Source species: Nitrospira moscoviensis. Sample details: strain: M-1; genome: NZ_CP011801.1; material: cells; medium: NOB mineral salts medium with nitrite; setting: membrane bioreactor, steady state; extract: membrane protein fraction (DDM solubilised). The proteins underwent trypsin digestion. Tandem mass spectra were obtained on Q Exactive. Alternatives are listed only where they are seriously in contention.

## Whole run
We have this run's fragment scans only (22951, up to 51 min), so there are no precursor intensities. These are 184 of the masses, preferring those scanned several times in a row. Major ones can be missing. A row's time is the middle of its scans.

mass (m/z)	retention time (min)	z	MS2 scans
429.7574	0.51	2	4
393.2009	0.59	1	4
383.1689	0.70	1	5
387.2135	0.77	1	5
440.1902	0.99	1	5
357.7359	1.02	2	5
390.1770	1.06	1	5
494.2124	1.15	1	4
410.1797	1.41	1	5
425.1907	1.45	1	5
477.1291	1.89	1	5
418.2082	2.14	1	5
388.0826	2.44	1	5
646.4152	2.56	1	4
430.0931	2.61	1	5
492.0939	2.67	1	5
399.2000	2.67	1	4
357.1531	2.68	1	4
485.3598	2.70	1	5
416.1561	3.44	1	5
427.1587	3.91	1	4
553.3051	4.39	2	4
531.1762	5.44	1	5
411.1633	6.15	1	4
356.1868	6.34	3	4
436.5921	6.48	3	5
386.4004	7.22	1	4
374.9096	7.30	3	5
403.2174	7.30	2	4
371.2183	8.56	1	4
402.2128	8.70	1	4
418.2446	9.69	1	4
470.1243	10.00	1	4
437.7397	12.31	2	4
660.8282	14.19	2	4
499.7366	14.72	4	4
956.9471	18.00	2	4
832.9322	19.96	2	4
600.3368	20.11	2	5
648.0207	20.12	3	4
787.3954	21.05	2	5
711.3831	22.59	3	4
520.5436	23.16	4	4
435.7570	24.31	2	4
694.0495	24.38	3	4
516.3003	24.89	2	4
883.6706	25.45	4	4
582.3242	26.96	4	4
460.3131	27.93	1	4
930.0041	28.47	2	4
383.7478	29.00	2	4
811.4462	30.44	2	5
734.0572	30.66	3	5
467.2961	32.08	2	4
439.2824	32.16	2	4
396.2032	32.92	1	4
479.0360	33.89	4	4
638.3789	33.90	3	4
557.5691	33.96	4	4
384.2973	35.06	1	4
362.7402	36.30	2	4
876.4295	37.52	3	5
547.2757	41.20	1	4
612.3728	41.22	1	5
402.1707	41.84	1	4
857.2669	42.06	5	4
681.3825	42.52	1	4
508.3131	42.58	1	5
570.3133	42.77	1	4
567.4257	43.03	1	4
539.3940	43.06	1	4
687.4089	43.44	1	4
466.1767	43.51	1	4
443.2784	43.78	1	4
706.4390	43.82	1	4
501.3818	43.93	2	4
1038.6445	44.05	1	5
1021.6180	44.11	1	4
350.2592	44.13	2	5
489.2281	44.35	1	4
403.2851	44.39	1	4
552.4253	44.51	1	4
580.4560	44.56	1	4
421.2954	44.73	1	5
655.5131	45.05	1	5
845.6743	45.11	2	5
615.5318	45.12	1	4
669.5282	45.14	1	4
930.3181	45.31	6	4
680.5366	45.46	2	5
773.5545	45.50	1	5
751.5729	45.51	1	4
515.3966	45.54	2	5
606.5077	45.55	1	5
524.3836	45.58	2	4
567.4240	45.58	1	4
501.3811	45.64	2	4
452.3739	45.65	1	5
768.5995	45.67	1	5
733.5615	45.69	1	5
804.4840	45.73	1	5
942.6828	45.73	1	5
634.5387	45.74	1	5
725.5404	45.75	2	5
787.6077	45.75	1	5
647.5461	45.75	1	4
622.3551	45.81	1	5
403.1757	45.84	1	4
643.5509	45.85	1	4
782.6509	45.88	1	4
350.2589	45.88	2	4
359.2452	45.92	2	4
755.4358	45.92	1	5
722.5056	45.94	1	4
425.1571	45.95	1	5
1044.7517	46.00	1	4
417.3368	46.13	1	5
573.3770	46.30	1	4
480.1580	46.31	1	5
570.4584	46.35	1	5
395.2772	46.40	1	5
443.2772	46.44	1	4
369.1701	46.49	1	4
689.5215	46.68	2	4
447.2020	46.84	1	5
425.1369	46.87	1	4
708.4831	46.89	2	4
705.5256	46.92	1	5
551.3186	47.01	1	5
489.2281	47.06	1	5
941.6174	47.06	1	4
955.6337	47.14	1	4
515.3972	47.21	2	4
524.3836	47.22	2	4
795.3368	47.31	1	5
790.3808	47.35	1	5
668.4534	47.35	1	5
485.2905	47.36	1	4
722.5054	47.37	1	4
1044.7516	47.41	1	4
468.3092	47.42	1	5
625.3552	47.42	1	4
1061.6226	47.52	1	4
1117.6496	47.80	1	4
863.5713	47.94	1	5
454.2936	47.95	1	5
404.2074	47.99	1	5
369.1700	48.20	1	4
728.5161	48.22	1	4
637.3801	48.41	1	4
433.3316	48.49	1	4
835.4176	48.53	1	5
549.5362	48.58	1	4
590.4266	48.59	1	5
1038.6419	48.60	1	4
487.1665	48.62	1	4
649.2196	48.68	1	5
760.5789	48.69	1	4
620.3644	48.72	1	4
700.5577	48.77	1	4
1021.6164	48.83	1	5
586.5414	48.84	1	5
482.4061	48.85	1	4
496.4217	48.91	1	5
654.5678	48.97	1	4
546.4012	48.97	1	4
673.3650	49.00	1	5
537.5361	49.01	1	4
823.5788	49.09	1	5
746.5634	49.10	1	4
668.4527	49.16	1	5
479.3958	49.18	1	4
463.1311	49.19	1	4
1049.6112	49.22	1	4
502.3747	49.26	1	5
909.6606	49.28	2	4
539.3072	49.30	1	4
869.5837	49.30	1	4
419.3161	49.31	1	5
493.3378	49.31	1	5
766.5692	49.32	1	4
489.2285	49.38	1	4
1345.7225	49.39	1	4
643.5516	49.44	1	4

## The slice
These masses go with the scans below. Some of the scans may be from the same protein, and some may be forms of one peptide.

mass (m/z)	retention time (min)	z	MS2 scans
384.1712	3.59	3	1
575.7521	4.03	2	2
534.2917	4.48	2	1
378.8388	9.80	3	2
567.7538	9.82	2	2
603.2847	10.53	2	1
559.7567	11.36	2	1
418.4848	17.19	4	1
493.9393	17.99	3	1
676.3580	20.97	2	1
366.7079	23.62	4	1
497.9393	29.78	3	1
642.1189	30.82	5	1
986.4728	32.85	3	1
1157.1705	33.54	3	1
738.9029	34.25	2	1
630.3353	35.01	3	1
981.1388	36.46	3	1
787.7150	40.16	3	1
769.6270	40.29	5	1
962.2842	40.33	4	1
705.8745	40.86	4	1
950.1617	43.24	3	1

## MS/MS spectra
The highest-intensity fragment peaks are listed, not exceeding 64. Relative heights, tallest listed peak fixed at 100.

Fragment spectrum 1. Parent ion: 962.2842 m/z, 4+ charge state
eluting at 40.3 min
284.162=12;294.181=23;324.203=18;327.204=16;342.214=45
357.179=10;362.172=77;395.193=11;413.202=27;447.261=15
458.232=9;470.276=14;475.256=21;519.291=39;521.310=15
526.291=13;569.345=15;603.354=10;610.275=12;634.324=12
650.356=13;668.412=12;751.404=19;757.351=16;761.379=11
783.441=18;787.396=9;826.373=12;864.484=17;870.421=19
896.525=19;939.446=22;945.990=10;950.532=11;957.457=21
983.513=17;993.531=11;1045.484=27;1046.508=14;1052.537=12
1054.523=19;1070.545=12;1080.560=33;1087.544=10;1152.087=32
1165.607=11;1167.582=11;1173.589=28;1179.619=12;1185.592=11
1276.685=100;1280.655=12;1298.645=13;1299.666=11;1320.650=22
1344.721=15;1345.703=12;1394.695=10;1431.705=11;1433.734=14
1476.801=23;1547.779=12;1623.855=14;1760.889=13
Candidate: NKVQVVDLKFVDLIGTWQHFSIPVSELTENLFK selected as M+2, 90%
From: Glutamine synthetase (glnA, A0A0K2G9R8)
Ions assigned: 284.162 [PVS internal] | 294.181 [y2] | 324.203 [b3-H2O] | 327.204 [VQV internal] | 342.214 [b3] | 357.179 [ENL internal] | 362.172 [FVD internal] | 413.202 [PVSE internal] | 470.276 [b4] | 475.256 [FVDL internal] | 521.310 [y4] | 526.291 [PVSEL internal] | 569.345 [b5] | 650.356 [y5] | 668.412 [b6] | 751.404 [y6] | 783.441 [b7] | 864.484 [y7] | 896.525 [b8] | 983.513 [y25³⁺] | 993.531 [y8] | 1080.560 [y9] | 1173.589 [y20²⁺] | 1179.619 [y10] | 1276.685 [y11] | 1476.801 [y13] | 1623.855 [y14]

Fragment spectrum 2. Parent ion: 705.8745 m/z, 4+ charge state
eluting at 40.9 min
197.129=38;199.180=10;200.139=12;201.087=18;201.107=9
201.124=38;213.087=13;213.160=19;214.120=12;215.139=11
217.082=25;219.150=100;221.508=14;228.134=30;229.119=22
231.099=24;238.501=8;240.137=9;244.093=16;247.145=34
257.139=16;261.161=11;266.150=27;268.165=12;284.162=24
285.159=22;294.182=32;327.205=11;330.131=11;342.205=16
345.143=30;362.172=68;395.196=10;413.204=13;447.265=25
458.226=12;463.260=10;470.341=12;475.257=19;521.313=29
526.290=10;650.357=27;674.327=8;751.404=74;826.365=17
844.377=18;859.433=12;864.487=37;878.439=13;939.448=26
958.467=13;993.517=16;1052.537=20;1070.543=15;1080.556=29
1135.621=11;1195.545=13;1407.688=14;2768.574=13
Candidate: FVDLIGTWQHFSIPVSELTENLFK, 90%
From: Glutamine synthetase (glnA, A0A0K2G9R8)
Ions assigned: 219.150 [a2] | 247.145 [b2] | 261.161 [y4²⁺] | 266.150 [PVS-H2O internal] | 284.162 [PVS internal] | 294.182 [y2] | 342.205 [DLI internal] | 345.143 [TEN internal] | 362.172 [b3] | 413.204 [PVSE internal] | 447.265 [a4] | 458.226 [LTEN internal] | 475.257 [b4] | 521.313 [y4] | 526.290 [PVSEL internal] | 650.357 [y5] | 751.404 [y6] | 864.487 [y7] | 993.517 [y8] | 1080.556 [y9]

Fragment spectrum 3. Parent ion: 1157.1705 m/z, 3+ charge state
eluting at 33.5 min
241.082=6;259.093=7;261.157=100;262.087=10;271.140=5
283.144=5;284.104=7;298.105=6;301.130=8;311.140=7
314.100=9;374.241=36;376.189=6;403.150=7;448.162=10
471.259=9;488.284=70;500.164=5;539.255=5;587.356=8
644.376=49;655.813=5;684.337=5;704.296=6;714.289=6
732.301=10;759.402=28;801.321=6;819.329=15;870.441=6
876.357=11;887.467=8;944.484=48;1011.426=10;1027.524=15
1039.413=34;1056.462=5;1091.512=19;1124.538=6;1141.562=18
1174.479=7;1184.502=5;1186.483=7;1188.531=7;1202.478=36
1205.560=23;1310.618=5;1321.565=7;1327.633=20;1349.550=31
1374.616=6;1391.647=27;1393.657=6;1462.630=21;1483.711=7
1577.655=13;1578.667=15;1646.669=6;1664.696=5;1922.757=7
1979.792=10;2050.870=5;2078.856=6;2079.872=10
Candidate: YDQTSHSGYYFIDSEEGVWNM[Oxidation]GQDGVNLGGK, 99%
From: Glutamine synthetase (glnA, A0A0K2G9R8)
Ions assigned: 241.082 [EE-H2O internal] | 259.093 [EE internal] | 261.157 [y3] | 262.087 [NM[Oxidation] internal] | 271.140 [GVN internal] | 283.144 [YF-CO internal] | 301.130 [WN internal] | 311.140 [YF internal] | 374.241 [y4] | 376.189 [FID internal] | 403.150 [SEEG internal] | 471.259 [y5-NH3] | 488.284 [y5] | 539.255 [YFID internal] | 587.356 [y6] | 644.376 [y7] | 714.289 [b6-H2O] | 732.301 [b6] | 759.402 [y8] | 801.321 [b7-H2O] | 819.329 [b7] | 870.441 [y9-NH3] | 876.357 [b8] | 887.467 [y9] | 944.484 [y10] | 1011.426 [a9] | 1027.524 [y11-CH4SO] | 1039.413 [b9] | 1091.512 [y11] | 1141.562 [y12-CH4SO] | 1174.479 [a10] | 1188.531 [y12-NH3] | 1202.478 [b10] | 1205.560 [y12] | 1349.550 [b11] | 1374.616 [y13-NH3] | 1391.647 [y13] | 1462.630 [b12] | 1577.655 [b13] | 1578.667 [b13 13C] | 1646.669 [b14-H2O] | 1664.696 [b14] | 1922.757 [b16] | 1979.792 [b17] | 2050.870 [a18] | 2078.856 [b18] | 2079.872 [b18 13C]

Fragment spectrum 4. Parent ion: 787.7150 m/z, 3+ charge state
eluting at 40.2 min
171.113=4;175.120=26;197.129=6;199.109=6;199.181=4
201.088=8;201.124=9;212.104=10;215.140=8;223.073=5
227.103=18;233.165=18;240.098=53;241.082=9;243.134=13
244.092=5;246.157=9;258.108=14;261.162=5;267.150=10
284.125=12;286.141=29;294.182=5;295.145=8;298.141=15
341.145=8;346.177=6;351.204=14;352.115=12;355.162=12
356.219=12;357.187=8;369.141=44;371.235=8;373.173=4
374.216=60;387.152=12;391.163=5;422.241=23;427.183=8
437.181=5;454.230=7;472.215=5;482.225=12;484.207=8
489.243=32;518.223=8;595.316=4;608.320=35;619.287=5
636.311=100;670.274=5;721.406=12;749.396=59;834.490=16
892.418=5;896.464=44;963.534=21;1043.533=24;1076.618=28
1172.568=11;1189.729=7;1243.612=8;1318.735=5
Candidate: LGDISYWGPEAEFFIFDQAR, 98%
From: Glutamine synthetase (glnA, A0A0K2G9R8)
Ions assigned: 171.113 [b2] | 175.120 [y1] | 199.109 [PE-CO internal] | 201.088 [EA internal] | 201.124 [IS internal] | 227.103 [PE internal] | 233.165 [FI-CO internal] | 244.092 [DQ internal] | 246.157 [y2] | 261.162 [FI internal] | 267.150 [FF-CO internal] | 284.125 [GPE internal] | 286.141 [b3] | 295.145 [FF internal] | 298.141 [PEA internal] | 355.162 [GPEA internal] | 357.187 [y3-NH3] | 373.173 [GDIS internal] | 374.216 [y3] | 391.163 [FDQ internal] | 427.183 [PEAE internal] | 437.181 [SYW internal] | 472.215 [y4-NH3] | 489.243 [y4] | 619.287 [y5-NH3] | 636.311 [y5] | 749.396 [y6] | 892.418 [b8] | 896.464 [y7] | 1043.533 [y8] | 1172.568 [y9] | 1243.612 [y10]

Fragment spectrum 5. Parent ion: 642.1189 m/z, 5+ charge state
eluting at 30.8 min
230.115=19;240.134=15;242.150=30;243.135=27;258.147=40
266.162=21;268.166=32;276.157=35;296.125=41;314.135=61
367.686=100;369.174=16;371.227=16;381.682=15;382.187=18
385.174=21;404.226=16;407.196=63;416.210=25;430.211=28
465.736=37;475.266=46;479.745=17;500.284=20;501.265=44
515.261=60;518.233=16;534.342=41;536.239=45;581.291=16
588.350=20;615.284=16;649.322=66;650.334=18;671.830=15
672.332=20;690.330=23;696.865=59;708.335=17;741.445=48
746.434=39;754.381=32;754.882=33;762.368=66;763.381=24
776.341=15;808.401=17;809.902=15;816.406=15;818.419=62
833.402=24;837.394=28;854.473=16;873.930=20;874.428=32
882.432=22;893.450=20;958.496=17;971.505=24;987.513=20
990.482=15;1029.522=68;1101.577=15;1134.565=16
Candidate: HKEGYFPVAPTDTQQDIRTEMILEMEK, 99%
From: Glutamine synthetase (glnA, A0A0K2G9R8)
Ions assigned: 230.115 [TQ internal] | 243.135 [LE internal] | 258.147 [y2-H2O] | 266.162 [b2] | 268.166 [PVA internal] | 276.157 [y2] | 296.125 [PTD-H2O internal] | 314.135 [PTD internal] | 381.682 [b6²⁺] | 385.174 [APTD internal] | 407.196 [y3] | 430.211 [b7²⁺] | 479.745 [b8²⁺] | 500.284 [IRTE internal] | 515.261 [b9²⁺] | 518.233 [y4-H2O] | 536.239 [y4] | 581.291 [PVAPTD internal] | 615.284 [b5] | 649.322 [y5] | 671.830 [b12²⁺] | 672.332 [b12²⁺ 13C] | 696.865 [y11²⁺] | 754.381 [y12²⁺] | 754.882 [y12²⁺ 13C] | 762.368 [b6] | 809.902 [y13-NH3²⁺] | 818.419 [y13²⁺] | 873.930 [y14-NH3²⁺] | 874.428 [y14-NH3²⁺ 13C] | 882.432 [y14²⁺] | 893.450 [y7] | 958.496 [b8] | 990.482 [y16²⁺] | 1029.522 [b9]

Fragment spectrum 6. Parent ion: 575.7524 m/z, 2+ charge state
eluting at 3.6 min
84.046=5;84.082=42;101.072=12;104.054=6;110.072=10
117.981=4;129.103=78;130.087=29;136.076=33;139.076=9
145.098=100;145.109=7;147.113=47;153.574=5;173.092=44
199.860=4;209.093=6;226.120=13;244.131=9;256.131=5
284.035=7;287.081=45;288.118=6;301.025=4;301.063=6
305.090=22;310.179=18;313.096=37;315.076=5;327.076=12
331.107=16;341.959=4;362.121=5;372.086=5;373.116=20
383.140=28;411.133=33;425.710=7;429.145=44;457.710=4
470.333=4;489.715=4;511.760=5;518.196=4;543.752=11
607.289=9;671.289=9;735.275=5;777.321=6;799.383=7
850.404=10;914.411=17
Candidate: TADKM[Oxidation]M[Oxidation]MYK, 45%; alternatively TADKM[Oxidation]MM[Oxidation]YK, 30%; alternatively TADKMM[Oxidation]M[Oxidation]YK, 25%
From: Glutamine synthetase (glnA, A0A0K2G9R8)
Ions assigned for the first candidate: 84.082 [Imm-K-NH3] | 104.054 [Imm-M] | 129.103 [y1-H2O] | 130.087 [y1-NH3] | 136.076 [Imm-Y] | 145.098 [a2] | 147.113 [y1] | 173.092 [b2] | 288.118 [b3] | 310.179 [y2] | 457.710 [y7-CH4SO²⁺] | 489.715 [y7²⁺] | 543.752 [precursor-CH4SO²⁺] | 671.289 [y5-CH4SO] | 735.275 [y5] | 799.383 [y6-CH4SO] | 914.411 [y7-CH4SO]

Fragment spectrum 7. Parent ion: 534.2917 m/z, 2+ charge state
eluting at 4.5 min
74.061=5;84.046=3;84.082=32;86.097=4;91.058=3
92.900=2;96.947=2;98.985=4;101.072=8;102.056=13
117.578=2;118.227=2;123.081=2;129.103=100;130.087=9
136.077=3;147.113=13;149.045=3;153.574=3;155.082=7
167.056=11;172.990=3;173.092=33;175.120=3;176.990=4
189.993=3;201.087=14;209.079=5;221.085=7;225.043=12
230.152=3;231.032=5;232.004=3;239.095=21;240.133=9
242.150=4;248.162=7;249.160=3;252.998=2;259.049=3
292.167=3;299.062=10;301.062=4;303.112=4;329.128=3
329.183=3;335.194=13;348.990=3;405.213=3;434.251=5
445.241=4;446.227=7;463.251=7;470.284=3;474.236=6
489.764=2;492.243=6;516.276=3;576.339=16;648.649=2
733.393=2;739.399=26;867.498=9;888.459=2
Candidate: AEKYLQSTK, 99%
From: Glutamine synthetase (glnA, A0A0K2G9R8)
Ions assigned: 74.061 [Imm-T] | 84.046 [Imm-E-H2O] | 84.082 [Imm-K-NH3] | 86.097 [Imm-L/I] | 101.072 [Imm-Q] | 102.056 [Imm-E] | 129.103 [y1-H2O] | 130.087 [y1-NH3] | 136.077 [Imm-Y] | 147.113 [y1] | 173.092 [a2] | 201.087 [b2] | 230.152 [y2-H2O] | 248.162 [y2] | 329.183 [b3] | 335.194 [y3] | 405.213 [YLQ internal] | 434.251 [y7²⁺] | 445.241 [y4-H2O] | 446.227 [y4-NH3] | 463.251 [y4] | 474.236 [b4-H2O] | 489.764 [y8-H2O²⁺] | 492.243 [b4] | 576.339 [y5] | 733.393 [b6] | 739.399 [y6] | 867.498 [y7]

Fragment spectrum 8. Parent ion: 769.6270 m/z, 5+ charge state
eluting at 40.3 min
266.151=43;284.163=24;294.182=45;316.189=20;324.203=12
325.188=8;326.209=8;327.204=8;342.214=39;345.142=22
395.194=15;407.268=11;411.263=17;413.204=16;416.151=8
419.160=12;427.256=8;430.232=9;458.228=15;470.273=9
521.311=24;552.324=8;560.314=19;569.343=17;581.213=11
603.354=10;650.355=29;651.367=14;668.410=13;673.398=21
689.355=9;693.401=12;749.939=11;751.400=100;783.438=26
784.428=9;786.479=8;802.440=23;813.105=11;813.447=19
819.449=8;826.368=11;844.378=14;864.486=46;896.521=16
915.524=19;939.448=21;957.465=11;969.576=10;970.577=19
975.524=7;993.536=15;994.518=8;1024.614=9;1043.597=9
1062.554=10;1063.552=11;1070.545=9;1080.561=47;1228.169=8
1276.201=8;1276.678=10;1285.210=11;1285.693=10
Against scan 2, this peptide measures about 1023.63 Da heavier. The peaks in common include that scan's y2, y4, y5, y6, y7, y8 and y9.
Candidate: NKVQVVDLKFVDLIGTWQHFSIPVSELTENLFK, 90%
From: Glutamine synthetase (glnA, A0A0K2G9R8)
Ions assigned: 266.151 [PVS-H2O internal] | 284.163 [PVS internal] | 294.182 [y2] | 324.203 [b3-H2O] | 325.188 [b3-NH3] | 327.204 [VQV internal] | 342.214 [b3] | 345.142 [TEN internal] | 407.268 [y3] | 413.204 [PVSE internal] | 427.256 [VVDL internal] | 458.228 [LTEN internal] | 470.273 [b4] | 521.311 [y4] | 552.324 [b5-NH3] | 569.343 [b5] | 650.355 [y5] | 668.410 [b6] | 693.401 [b12²⁺] | 749.939 [b13²⁺] | 751.400 [y6] | 783.438 [b7] | 864.486 [y7] | 896.521 [b8] | 975.524 [y8-H2O] | 993.536 [y8] | 1024.614 [b9] | 1062.554 [y9-H2O] | 1063.552 [y9-H2O 13C] | 1080.561 [y9] | 1228.169 [b21²⁺] | 1276.201 [b22-NH3²⁺] | 1276.678 [y11]

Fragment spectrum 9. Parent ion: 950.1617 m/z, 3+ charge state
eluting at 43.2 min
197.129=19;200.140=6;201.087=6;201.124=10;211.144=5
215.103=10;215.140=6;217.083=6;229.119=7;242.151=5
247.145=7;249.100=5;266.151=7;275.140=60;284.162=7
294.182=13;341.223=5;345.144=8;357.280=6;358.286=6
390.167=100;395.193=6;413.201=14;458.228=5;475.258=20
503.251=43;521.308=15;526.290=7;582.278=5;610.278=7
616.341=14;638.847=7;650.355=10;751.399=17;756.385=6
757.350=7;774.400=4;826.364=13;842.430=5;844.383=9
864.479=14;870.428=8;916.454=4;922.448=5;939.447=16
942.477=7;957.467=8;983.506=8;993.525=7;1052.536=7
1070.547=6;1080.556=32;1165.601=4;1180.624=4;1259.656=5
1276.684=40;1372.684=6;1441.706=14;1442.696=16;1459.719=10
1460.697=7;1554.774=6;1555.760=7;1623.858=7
Compared with scan 2, the neutral mass is about 27.99 Da heavier. Recurring here: scan 2's y2, y4, y5, y6, y7, y8 and y9. Shifted by that mass: scan 2's b2 to 275.140, b3 to 390.167, b4 to 503.251.
Candidate: [Formyl]-FVDLIGTWQHFSIPVSELTENLFK, 85%
From: Glutamine synthetase (glnA, A0A0K2G9R8)
Ions assigned: 197.129 [PV internal] | 201.124 [SI internal] | 211.144 [IP internal] | 215.103 [VD internal] | 215.140 [LT internal] | 217.083 [SE internal] | 229.119 [DL internal] | 247.145 [a2] | 266.151 [PVS-H2O internal] | 275.140 [b2] | 284.162 [PVS internal] | 294.182 [y2] | 345.144 [TEN internal] | 390.167 [b3] | 413.201 [PVSE internal] | 458.228 [LTEN internal] | 475.258 [a4] | 503.251 [b4] | 521.308 [y4] | 526.290 [PVSEL internal] | 616.341 [b5] | 638.847 [y11²⁺] | 650.355 [y5] | 751.399 [y6] | 756.385 [b7-H2O] | 774.400 [b7] | 864.479 [y7] | 942.477 [b8-H2O] | 993.525 [y8] | 1070.547 [b9-H2O] | 1080.556 [y9] | 1259.656 [y11-NH3] | 1276.684 [y11] | 1372.684 [b11] | 1441.706 [b12-H2O] | 1442.696 [b12-NH3] | 1459.719 [b12] | 1554.774 [b13-H2O] | 1555.760 [b13-NH3] | 1623.858 [y14]

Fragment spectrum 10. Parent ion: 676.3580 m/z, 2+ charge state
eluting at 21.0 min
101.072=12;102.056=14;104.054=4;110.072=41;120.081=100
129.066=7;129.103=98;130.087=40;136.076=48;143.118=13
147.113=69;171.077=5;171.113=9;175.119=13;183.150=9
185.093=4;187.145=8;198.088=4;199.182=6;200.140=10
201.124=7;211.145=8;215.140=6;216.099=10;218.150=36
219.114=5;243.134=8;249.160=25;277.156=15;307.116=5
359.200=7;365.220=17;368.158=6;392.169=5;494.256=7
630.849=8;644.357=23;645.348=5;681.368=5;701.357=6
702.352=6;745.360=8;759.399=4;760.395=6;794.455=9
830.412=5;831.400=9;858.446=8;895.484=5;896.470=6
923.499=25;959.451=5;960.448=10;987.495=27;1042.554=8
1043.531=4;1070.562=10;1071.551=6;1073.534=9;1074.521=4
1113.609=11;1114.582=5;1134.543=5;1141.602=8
Candidate: M[Oxidation]NVREVLEFAK, 99%
From: Glutamine synthetase (glnA, A0A0K2G9R8)
Ions assigned: 102.056 [Imm-E] | 104.054 [Imm-M] | 120.081 [Imm-F] | 129.103 [y1-H2O] | 130.087 [y1-NH3] | 147.113 [y1] | 198.088 [b2-CH4SO] | 200.140 [y2-H2O] | 201.124 [y2-NH3] | 218.150 [y2] | 365.220 [y3] | 494.256 [y4] | 644.357 [precursor-CH4SO²⁺] | 681.368 [b6-CH4SO] | 745.360 [b6] | 794.455 [b7-CH4SO] | 858.446 [b7] | 923.499 [b8-CH4SO] | 987.495 [b8] | 1070.562 [b9-CH4SO] | 1134.543 [b9] | 1141.602 [b10-CH4SO]

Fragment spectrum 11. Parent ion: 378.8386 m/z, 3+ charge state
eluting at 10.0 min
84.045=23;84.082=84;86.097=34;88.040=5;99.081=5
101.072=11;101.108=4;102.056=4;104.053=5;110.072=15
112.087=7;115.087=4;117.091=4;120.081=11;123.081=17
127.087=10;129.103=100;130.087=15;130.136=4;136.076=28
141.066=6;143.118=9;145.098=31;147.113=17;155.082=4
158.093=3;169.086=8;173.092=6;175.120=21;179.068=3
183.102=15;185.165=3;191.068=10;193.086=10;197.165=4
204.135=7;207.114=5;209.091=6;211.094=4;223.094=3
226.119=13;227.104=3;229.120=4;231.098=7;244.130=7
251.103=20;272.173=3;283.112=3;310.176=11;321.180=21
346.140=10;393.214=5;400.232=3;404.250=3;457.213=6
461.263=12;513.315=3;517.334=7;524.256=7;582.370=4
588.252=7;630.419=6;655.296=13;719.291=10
Candidate: TADKMMM[Oxidation]YK, 95%
From: Glutamine synthetase (glnA, A0A0K2G9R8)
Ions assigned: 84.082 [Imm-K-NH3] | 88.040 [Imm-D] | 101.108 [Imm-K] | 104.053 [Imm-M] | 129.103 [y1-H2O] | 130.087 [y1-NH3] | 136.076 [Imm-Y] | 145.098 [a2] | 147.113 [y1] | 155.082 [b2-H2O] | 173.092 [b2] | 310.176 [y2] | 393.214 [y3-CH4SO] | 457.213 [y3] | 524.256 [y4-CH4SO] | 588.252 [y4] | 655.296 [y5-CH4SO] | 719.291 [y5]

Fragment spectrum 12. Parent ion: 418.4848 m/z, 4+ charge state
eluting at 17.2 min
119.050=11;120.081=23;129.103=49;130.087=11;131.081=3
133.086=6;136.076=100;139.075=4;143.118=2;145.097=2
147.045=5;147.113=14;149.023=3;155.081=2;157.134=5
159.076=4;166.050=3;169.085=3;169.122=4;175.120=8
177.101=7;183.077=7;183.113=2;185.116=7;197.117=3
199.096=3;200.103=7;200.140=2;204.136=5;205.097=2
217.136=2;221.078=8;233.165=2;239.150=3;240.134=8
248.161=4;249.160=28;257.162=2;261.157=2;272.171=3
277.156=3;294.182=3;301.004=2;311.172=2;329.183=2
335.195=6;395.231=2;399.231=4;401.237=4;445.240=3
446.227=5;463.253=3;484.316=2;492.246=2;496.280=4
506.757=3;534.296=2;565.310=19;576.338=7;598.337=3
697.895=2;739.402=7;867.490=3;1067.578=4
Relative to scan 7, this peptide measures about 603.34 Da heavier. Shared peaks include scan 7's y1, y2, y3, y4, y5, y6 and y7.
Candidate: YIAQKAEKYLQSTK, 99%
From: Glutamine synthetase (glnA, A0A0K2G9R8)
Ions assigned: 129.103 [y1-H2O] | 130.087 [y1-NH3] | 136.076 [Imm-Y] | 147.113 [y1] | 200.103 [AQ internal] | 200.140 [KA internal] | 248.161 [y2] | 249.160 [a2] | 257.162 [QK internal] | 277.156 [b2] | 311.172 [KAE-H2O internal] | 329.183 [KAE internal] | 335.195 [y3] | 399.231 [y10³⁺] | 445.240 [y4-H2O] | 446.227 [y4-NH3] | 463.253 [y4] | 492.246 [AEKY internal] | 534.296 [y9²⁺] | 576.338 [y5] | 598.337 [y10²⁺] | 697.895 [y12²⁺] | 739.402 [y6] | 867.490 [y7] | 1067.578 [y9]

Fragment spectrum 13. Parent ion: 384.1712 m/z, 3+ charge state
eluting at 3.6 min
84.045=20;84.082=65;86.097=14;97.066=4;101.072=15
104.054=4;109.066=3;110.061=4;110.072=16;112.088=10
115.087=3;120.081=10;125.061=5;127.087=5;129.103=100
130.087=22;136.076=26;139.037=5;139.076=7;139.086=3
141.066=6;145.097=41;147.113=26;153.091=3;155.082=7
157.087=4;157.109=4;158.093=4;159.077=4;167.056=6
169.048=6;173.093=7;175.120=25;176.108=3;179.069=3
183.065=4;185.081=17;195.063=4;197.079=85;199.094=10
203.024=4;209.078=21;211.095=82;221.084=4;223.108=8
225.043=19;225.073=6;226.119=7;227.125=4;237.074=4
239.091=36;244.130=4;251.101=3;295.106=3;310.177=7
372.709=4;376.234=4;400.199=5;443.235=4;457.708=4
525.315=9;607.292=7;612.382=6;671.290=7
Candidate: TADKMM[Oxidation]M[Oxidation]YK, 30%; alternatively TADKM[Oxidation]M[Oxidation]MYK, 30%; alternatively TADKM[Oxidation]MM[Oxidation]YK, 25%
From: Glutamine synthetase (glnA, A0A0K2G9R8)
Ions assigned for the first candidate: 84.082 [Imm-K-NH3] | 104.054 [Imm-M] | 129.103 [y1-H2O] | 130.087 [y1-NH3] | 136.076 [Imm-Y] | 145.097 [a2] | 147.113 [y1] | 155.082 [b2-H2O] | 173.093 [b2] | 310.177 [y2] | 671.290 [y5-CH4SO]

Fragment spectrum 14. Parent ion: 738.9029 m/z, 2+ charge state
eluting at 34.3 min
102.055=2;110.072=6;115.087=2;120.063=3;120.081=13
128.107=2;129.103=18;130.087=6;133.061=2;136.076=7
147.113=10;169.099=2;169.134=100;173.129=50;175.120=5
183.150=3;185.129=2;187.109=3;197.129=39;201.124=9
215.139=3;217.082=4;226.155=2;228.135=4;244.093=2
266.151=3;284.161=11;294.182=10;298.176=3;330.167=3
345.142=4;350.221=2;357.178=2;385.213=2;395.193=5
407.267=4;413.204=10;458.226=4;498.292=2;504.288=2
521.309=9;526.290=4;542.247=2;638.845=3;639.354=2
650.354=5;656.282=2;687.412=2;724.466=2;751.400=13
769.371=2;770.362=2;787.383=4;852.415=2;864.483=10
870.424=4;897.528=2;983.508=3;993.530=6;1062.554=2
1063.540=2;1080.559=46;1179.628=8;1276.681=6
Compared with scan 2, this peptide measures about 1343.68 Da lighter. The peaks in common include that scan's y2, y4, y5, y6, y7, y8 and y9.
Candidate: SIPVSELTENLFK, 99%
From: Glutamine synthetase (glnA, A0A0K2G9R8)
Ions assigned: 102.055 [Imm-E] | 120.081 [Imm-F] | 129.103 [y1-H2O] | 130.087 [y1-NH3] | 147.113 [y1] | 169.099 [VS-H2O internal] | 169.134 [PV-CO internal] | 173.129 [a2] | 187.109 [VS internal] | 197.129 [PV internal] | 201.124 [b2] | 215.139 [LT internal] | 217.082 [SE internal] | 228.135 [NL internal] | 244.093 [EN internal] | 266.151 [PVS-H2O internal] | 284.161 [PVS internal] | 294.182 [y2] | 298.176 [b3] | 330.167 [SEL internal] | 345.142 [TEN internal] | 357.178 [ENL internal] | 407.267 [y3] | 413.204 [PVSE internal] | 458.226 [LTEN internal] | 521.309 [y4] | 526.290 [PVSEL internal] | 638.845 [y11²⁺] | 650.354 [y5] | 751.400 [y6] | 864.483 [y7] | 993.530 [y8] | 1062.554 [y9-H2O] | 1063.540 [y9-NH3] | 1080.559 [y9] | 1179.628 [y10] | 1276.681 [y11]

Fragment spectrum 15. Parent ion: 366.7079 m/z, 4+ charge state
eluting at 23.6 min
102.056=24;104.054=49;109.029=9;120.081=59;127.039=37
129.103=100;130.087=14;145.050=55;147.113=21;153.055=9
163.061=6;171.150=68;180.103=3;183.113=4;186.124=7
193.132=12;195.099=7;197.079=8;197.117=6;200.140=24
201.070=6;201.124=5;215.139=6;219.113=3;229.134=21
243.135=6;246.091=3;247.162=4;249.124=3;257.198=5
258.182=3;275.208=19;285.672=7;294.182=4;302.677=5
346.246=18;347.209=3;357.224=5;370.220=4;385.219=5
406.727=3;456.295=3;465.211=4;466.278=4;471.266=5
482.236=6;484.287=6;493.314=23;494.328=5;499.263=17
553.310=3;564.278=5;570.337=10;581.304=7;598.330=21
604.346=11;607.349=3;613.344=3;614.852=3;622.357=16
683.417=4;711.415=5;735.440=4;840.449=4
Candidate: MNVREVLEFAKK, 99%
From: Glutamine synthetase (glnA, A0A0K2G9R8)
Ions assigned: 102.056 [Imm-E] | 104.054 [Imm-M] | 120.081 [Imm-F] | 129.103 [y1-H2O] | 130.087 [y1-NH3] | 147.113 [y1] | 246.091 [b2] | 247.162 [y4²⁺] | 257.198 [y2-H2O] | 258.182 [y2-NH3] | 275.208 [y2] | 302.677 [y5-H2O²⁺] | 346.246 [y3] | 347.209 [FAK internal] | 370.220 [NVR internal] | 385.219 [VRE internal] | 484.287 [VREV internal] | 493.314 [y4] | 499.263 [NVRE internal] | 604.346 [y5-H2O] | 622.357 [y5] | 735.440 [y6]

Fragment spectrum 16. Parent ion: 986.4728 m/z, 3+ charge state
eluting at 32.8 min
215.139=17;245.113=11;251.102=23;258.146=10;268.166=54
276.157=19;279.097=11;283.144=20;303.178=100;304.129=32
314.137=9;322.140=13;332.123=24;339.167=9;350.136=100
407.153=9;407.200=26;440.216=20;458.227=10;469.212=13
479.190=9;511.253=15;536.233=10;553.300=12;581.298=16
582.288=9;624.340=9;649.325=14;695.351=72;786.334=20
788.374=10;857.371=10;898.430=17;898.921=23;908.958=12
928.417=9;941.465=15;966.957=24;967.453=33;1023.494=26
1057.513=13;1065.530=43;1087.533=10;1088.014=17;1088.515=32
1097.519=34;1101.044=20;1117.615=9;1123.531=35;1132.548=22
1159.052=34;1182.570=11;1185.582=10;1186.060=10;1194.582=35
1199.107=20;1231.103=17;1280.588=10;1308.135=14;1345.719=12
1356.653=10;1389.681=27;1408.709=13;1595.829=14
Against scan 5, this peptide measures about 249.16 Da lighter. Shared peaks include scan 5's y2, y3, y4 and y5.
Candidate: EGYFPVAPTDTQQDIRTEM[Oxidation]ILEMEK, 90%
From: Glutamine synthetase (glnA, A0A0K2G9R8)
Ions assigned: 258.146 [y2-H2O] | 268.166 [PVA internal] | 276.157 [y2] | 314.137 [PTD internal] | 322.140 [a3] | 332.123 [b3-H2O] | 350.136 [b3] | 407.200 [y3] | 479.190 [b4-H2O] | 536.233 [y4] | 581.298 [PVAPTD internal] | 649.325 [y5] | 1065.530 [y18-CH4SO²⁺] | 1088.515 [y18-H2O²⁺] | 1097.519 [y18²⁺] | 1182.570 [y20²⁺] | 1199.107 [y21-CH4SO²⁺] | 1231.103 [y21²⁺] | 1408.709 [y11]

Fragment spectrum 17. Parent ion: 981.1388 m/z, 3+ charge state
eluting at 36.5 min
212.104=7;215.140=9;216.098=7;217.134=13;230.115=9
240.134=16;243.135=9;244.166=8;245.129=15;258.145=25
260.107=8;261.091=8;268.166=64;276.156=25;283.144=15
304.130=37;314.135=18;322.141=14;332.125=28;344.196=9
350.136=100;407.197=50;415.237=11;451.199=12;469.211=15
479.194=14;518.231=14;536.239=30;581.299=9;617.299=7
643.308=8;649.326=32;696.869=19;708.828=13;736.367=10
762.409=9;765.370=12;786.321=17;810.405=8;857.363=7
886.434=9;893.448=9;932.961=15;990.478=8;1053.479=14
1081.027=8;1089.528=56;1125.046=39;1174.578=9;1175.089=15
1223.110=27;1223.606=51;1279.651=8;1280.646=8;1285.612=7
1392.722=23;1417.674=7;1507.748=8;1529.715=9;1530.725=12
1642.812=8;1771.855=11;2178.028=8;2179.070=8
Against scan 16, this peptide measures about 16.00 Da lighter. Shared peaks include scan 16's b3, y2, y3, y4 and y5. Shifted by that mass, divided by the ion's charge: that scan's y11 to 1392.722, y18²⁺ to 1089.528, y20²⁺ to 1174.578, y21²⁺ to 1223.110.
Candidate: EGYFPVAPTDTQQDIRTEMILEMEK, 99%
From: Glutamine synthetase (glnA, A0A0K2G9R8)
Ions assigned: 212.104 [TQ-H2O internal] | 215.140 [LE-CO internal] | 217.134 [FP-CO internal] | 230.115 [TQ internal] | 243.135 [LE internal] | 245.129 [FP internal] | 258.145 [y2-H2O] | 260.107 [y4-NH3²⁺] | 261.091 [EM internal] | 268.166 [PVA internal] | 276.156 [y2] | 314.135 [PTD internal] | 322.141 [a3] | 332.125 [b3-H2O] | 344.196 [FPV internal] | 350.136 [b3] | 407.197 [y3] | 415.237 [FPVA internal] | 479.194 [b4-H2O] | 518.231 [y4-H2O] | 536.239 [y4] | 581.299 [PVAPTD internal] | 649.326 [y5] | 696.869 [y11²⁺] | 762.409 [y6] | 893.448 [y7] | 932.961 [y15²⁺] | 990.478 [y16²⁺] | 1081.027 [y18-NH3²⁺] | 1089.528 [y18²⁺] | 1125.046 [y19²⁺] | 1174.578 [y20²⁺] | 1175.089 [y20²⁺ 13C] | 1223.110 [y21²⁺] | 1223.606 [y21²⁺ 13C] | 1279.651 [y10] | 1280.646 [y10 13C] | 1392.722 [y11] | 1507.748 [y12] | 2178.028 [y18]

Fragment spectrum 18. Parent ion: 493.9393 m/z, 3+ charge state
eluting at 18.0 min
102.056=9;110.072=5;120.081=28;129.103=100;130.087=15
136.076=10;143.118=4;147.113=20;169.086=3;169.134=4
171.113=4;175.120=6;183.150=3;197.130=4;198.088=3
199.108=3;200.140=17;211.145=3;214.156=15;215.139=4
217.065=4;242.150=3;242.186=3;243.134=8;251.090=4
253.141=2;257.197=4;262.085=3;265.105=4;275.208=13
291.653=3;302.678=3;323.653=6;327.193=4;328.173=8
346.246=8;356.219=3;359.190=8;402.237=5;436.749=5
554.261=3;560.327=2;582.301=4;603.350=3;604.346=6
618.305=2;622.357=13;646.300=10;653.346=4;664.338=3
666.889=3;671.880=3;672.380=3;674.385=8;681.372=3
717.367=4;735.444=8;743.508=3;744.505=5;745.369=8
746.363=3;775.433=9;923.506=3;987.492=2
Compared with scan 15, the neutral mass is about 15.99 Da heavier. Shared peaks include scan 15's y1, y2, y3, y5 and y6. Moved by the same mass: scan 15's b2 to 262.085.
Candidate: M[Oxidation]NVREVLEFAKK, 99%
From: Glutamine synthetase (glnA, A0A0K2G9R8)
Ions assigned: 102.056 [Imm-E] | 120.081 [Imm-F] | 129.103 [y1-H2O] | 130.087 [y1-NH3] | 147.113 [y1] | 198.088 [b2-CH4SO] | 257.197 [y2-H2O] | 262.085 [b2] | 275.208 [y2] | 302.678 [y5-H2O²⁺] | 323.653 [b5²⁺] | 346.246 [y3] | 560.327 [y9²⁺] | 582.301 [b5-CH4SO] | 604.346 [y5-H2O] | 618.305 [a5] | 622.357 [y5] | 646.300 [b5] | 666.889 [y11²⁺] | 681.372 [b6-CH4SO] | 735.444 [y6] | 745.369 [b6] | 987.492 [b8]

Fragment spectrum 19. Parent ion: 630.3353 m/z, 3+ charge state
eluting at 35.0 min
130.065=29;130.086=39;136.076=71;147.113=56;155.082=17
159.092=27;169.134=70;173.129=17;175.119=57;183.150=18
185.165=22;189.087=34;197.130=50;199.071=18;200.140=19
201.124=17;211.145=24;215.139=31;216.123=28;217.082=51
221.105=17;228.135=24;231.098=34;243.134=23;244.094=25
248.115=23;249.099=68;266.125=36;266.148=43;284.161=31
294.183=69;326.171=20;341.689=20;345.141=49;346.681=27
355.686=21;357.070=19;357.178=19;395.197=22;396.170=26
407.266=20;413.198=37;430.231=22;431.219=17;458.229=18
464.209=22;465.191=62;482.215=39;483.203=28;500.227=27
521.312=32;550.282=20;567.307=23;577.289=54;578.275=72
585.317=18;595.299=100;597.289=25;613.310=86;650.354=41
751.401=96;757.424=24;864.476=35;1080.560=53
Against scan 14, this peptide measures about 412.19 Da heavier. Recurring here: scan 14's y1, y2, y3, y4, y5, y6 and y9. Moved by the same mass: that scan's b2 to 613.310 (b5 here).
Candidate: QHFSIPVSELTENLFK, 99%
From: Glutamine synthetase (glnA, A0A0K2G9R8)
Ions assigned: 130.086 [y1-NH3] | 147.113 [y1] | 169.134 [PV-CO internal] | 173.129 [SI-CO internal] | 183.150 [IP-CO internal] | 189.087 [SE-CO internal] | 197.130 [PV internal] | 199.071 [SE-H2O internal] | 200.140 [NL-CO internal] | 201.124 [SI internal] | 211.145 [IP internal] | 215.139 [LT internal] | 217.082 [SE internal] | 228.135 [NL internal] | 231.098 [TE internal] | 243.134 [EL internal] | 244.094 [EN internal] | 248.115 [b2-H2O] | 249.099 [b2-NH3] | 266.125 [b2] | 284.161 [PVS internal] | 294.183 [y2] | 345.141 [TEN internal] | 346.681 [b6-H2O²⁺] | 355.686 [b6²⁺] | 357.178 [ENL internal] | 396.170 [b3-NH3] | 407.266 [y3] | 413.198 [b3] | 431.219 [SELT internal] | 458.229 [LTEN internal] | 482.215 [b4-H2O] | 483.203 [b4-NH3] | 500.227 [b4] | 521.312 [y4] | 585.317 [a5] | 595.299 [b5-H2O] | 613.310 [b5] | 650.354 [y5] | 751.401 [y6] | 1080.560 [y9]

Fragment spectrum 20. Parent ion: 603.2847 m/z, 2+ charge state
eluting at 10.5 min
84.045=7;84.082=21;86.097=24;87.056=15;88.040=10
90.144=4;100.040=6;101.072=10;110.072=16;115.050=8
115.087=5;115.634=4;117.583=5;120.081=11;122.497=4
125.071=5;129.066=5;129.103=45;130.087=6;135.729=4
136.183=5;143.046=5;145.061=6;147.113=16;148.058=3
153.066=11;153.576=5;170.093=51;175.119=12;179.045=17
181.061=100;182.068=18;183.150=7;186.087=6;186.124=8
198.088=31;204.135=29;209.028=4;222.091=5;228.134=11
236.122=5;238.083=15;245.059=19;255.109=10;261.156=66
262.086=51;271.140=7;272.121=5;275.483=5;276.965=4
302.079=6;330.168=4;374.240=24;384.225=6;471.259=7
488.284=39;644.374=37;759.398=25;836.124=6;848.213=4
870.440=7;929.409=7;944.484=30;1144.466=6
Against scan 3, this peptide measures about 2263.93 Da lighter. Recurring here: that scan's y3, y4, y5, y7, y8 and y10.
Candidate: NM[Oxidation]GQDGVNLGGK, 99%
From: Glutamine synthetase (glnA, A0A0K2G9R8)
Ions assigned: 84.045 [Imm-Q-NH3] | 84.082 [Imm-K-NH3] | 86.097 [Imm-L/I] | 87.056 [a1] | 88.040 [Imm-D] | 101.072 [Imm-Q] | 115.050 [GG internal] | 129.103 [y1-H2O] | 130.087 [y1-NH3] | 147.113 [y1] | 186.087 [GQ internal] | 186.124 [y2-H2O] | 198.088 [b2-CH4SO] | 204.135 [y2] | 228.134 [NL internal] | 245.059 [b2-NH3] | 255.109 [b3-CH4SO] | 261.156 [y3] | 262.086 [b2] | 271.140 [GVN internal] | 302.079 [b3-NH3] | 374.240 [y4] | 384.225 [GVNL internal] | 471.259 [y5-NH3] | 488.284 [y5] | 644.374 [y7] | 759.398 [y8] | 870.440 [y9-NH3] | 944.484 [y10]

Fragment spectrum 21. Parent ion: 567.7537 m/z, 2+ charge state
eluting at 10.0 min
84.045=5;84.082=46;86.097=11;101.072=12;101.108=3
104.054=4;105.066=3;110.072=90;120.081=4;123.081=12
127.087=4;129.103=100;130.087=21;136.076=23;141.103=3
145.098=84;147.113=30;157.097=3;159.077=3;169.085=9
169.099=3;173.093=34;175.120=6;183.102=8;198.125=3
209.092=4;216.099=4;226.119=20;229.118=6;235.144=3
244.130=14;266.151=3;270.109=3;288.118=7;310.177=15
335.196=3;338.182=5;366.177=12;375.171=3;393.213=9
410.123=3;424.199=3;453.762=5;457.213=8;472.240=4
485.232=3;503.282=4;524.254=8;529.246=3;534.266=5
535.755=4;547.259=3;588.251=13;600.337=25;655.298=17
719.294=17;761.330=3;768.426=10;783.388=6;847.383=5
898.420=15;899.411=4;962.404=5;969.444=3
Same neutral mass as scan 11, in a different charge state and at about the same time. Recurring here: that scan's b2, y1, y2, y3, y4 and y5.
Candidate: TADKMMM[Oxidation]YK, 95%
From: Glutamine synthetase (glnA, A0A0K2G9R8)
Ions assigned: 84.082 [Imm-K-NH3] | 101.108 [Imm-K] | 104.054 [Imm-M] | 129.103 [y1-H2O] | 130.087 [y1-NH3] | 136.076 [Imm-Y] | 145.098 [a2] | 147.113 [y1] | 173.093 [b2] | 270.109 [b3-H2O] | 288.118 [b3] | 310.177 [y2] | 375.171 [DKM internal] | 393.213 [y3-CH4SO] | 410.123 [MMM[Oxidation] internal] | 424.199 [y6²⁺] | 457.213 [y3] | 524.254 [y4-CH4SO] | 529.246 [b5-H2O] | 535.755 [precursor-CH4SO²⁺] | 547.259 [b5] | 588.251 [y4] | 655.298 [y5-CH4SO] | 719.294 [y5] | 761.330 [b7-CH4SO] | 783.388 [y6-CH4SO] | 847.383 [y6] | 898.420 [y7-CH4SO] | 962.404 [y7]

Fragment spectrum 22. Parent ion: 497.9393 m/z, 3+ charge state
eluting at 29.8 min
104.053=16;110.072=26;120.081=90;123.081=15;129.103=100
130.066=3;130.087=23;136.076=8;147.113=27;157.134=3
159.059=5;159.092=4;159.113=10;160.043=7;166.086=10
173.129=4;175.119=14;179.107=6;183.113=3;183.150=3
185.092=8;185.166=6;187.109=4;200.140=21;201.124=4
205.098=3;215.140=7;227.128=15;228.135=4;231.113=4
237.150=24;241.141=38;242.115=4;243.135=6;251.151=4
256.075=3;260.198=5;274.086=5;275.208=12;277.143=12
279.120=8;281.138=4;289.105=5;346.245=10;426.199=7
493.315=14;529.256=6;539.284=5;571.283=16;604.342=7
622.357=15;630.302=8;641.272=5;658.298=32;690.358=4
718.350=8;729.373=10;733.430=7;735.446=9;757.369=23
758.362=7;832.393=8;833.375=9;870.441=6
Against scan 15, the neutral mass is about 27.99 Da heavier. Shared peaks include scan 15's y1, y2, y3, y4, y5 and y6. Moved by the same mass: that scan's b2 to 274.086.
Candidate: [Formyl]-MNVREVLEFAKK, 90%
From: Glutamine synthetase (glnA, A0A0K2G9R8)
Ions assigned: 104.053 [Imm-M] | 120.081 [Imm-F] | 129.103 [y1-H2O] | 130.087 [y1-NH3] | 147.113 [y1] | 160.043 [b1] | 256.075 [b2-H2O] | 274.086 [b2] | 275.208 [y2] | 346.245 [y3] | 493.315 [y4] | 529.256 [b4] | 604.342 [y5-H2O] | 622.357 [y5] | 630.302 [a5] | 641.272 [b5-NH3] | 658.298 [b5] | 729.373 [a6] | 735.446 [y6] | 757.369 [b6]

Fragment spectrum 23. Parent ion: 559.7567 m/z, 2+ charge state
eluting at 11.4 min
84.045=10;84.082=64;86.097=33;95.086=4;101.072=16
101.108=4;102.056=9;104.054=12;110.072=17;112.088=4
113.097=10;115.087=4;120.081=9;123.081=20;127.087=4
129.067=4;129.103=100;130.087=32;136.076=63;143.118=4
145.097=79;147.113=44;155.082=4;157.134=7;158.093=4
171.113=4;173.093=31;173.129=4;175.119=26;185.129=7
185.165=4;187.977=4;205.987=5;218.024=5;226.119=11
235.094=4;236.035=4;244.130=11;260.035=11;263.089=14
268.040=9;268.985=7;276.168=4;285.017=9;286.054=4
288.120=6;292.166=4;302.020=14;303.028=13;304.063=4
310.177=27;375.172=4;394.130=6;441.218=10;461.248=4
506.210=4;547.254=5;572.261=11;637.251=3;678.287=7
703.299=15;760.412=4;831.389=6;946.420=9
Against scan 21, the neutral mass is about 15.99 Da lighter. The peaks in common include that scan's b2, b3, b5, y1 and y2. Shifted by that mass: that scan's y3 to 441.218, y4 to 572.261, y5 to 703.299, y6 to 831.389, y7 to 946.420.
Candidate: TADKMMMYK, 99%
From: Glutamine synthetase (glnA, A0A0K2G9R8)
Ions assigned: 84.082 [Imm-K-NH3] | 101.108 [Imm-K] | 104.054 [Imm-M] | 129.103 [y1-H2O] | 130.087 [y1-NH3] | 136.076 [Imm-Y] | 145.097 [a2] | 147.113 [y1] | 155.082 [b2-H2O] | 173.093 [b2] | 235.094 [MM-CO internal] | 244.130 [DK internal] | 263.089 [MM internal] | 288.120 [b3] | 292.166 [y2-H2O] | 310.177 [y2] | 375.172 [DKM internal] | 394.130 [MMM internal] | 441.218 [y3] | 506.210 [DKMM internal] | 547.254 [b5] | 572.261 [y4] | 703.299 [y5] | 831.389 [y6] | 946.420 [y7]

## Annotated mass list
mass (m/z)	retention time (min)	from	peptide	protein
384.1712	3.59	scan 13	TADKMM[Oxidation]M[Oxidation]YK (site uncertain)	glnA
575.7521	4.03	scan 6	TADKM[Oxidation]M[Oxidation]MYK (site uncertain)	glnA
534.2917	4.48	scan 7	AEKYLQSTK	glnA
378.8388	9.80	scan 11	TADKMMM[Oxidation]YK	glnA
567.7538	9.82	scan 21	TADKMMM[Oxidation]YK	glnA
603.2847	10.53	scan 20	NM[Oxidation]GQDGVNLGGK	glnA
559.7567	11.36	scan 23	TADKMMMYK	glnA
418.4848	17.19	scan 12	YIAQKAEKYLQSTK	glnA
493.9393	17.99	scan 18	M[Oxidation]NVREVLEFAKK	glnA
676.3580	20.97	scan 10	M[Oxidation]NVREVLEFAK	glnA
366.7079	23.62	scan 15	MNVREVLEFAKK	glnA
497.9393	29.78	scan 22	[Formyl]-MNVREVLEFAKK	glnA
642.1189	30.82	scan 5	HKEGYFPVAPTDTQQDIRTEMILEMEK	glnA
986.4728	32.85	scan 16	EGYFPVAPTDTQQDIRTEM[Oxidation]ILEMEK	glnA
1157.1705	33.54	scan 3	YDQTSHSGYYFIDSEEGVWNM[Oxidation]GQDGVNLGGK	glnA
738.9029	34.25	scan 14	SIPVSELTENLFK	glnA
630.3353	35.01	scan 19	QHFSIPVSELTENLFK	glnA
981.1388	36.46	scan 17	EGYFPVAPTDTQQDIRTEMILEMEK	glnA
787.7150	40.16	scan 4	LGDISYWGPEAEFFIFDQAR	glnA
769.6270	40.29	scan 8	NKVQVVDLKFVDLIGTWQHFSIPVSELTENLFK	glnA
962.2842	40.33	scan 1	NKVQVVDLKFVDLIGTWQHFSIPVSELTENLFK selected as M+2	glnA
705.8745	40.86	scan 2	FVDLIGTWQHFSIPVSELTENLFK	glnA
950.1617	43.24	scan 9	[Formyl]-FVDLIGTWQHFSIPVSELTENLFK	glnA

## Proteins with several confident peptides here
- Scans 1, 2, 3, 4, 5, 6, 7, 8, 9, 10, 11, 12, 13, 14, 15, 16, 17, 18, 19, 20, 21, 22 and 23: 14 peptides of Glutamine synthetase (glnA, A0A0K2G9R8). These scans cover residues 1-45, 107-171, 174-200 and 230-238 of its 469 residues.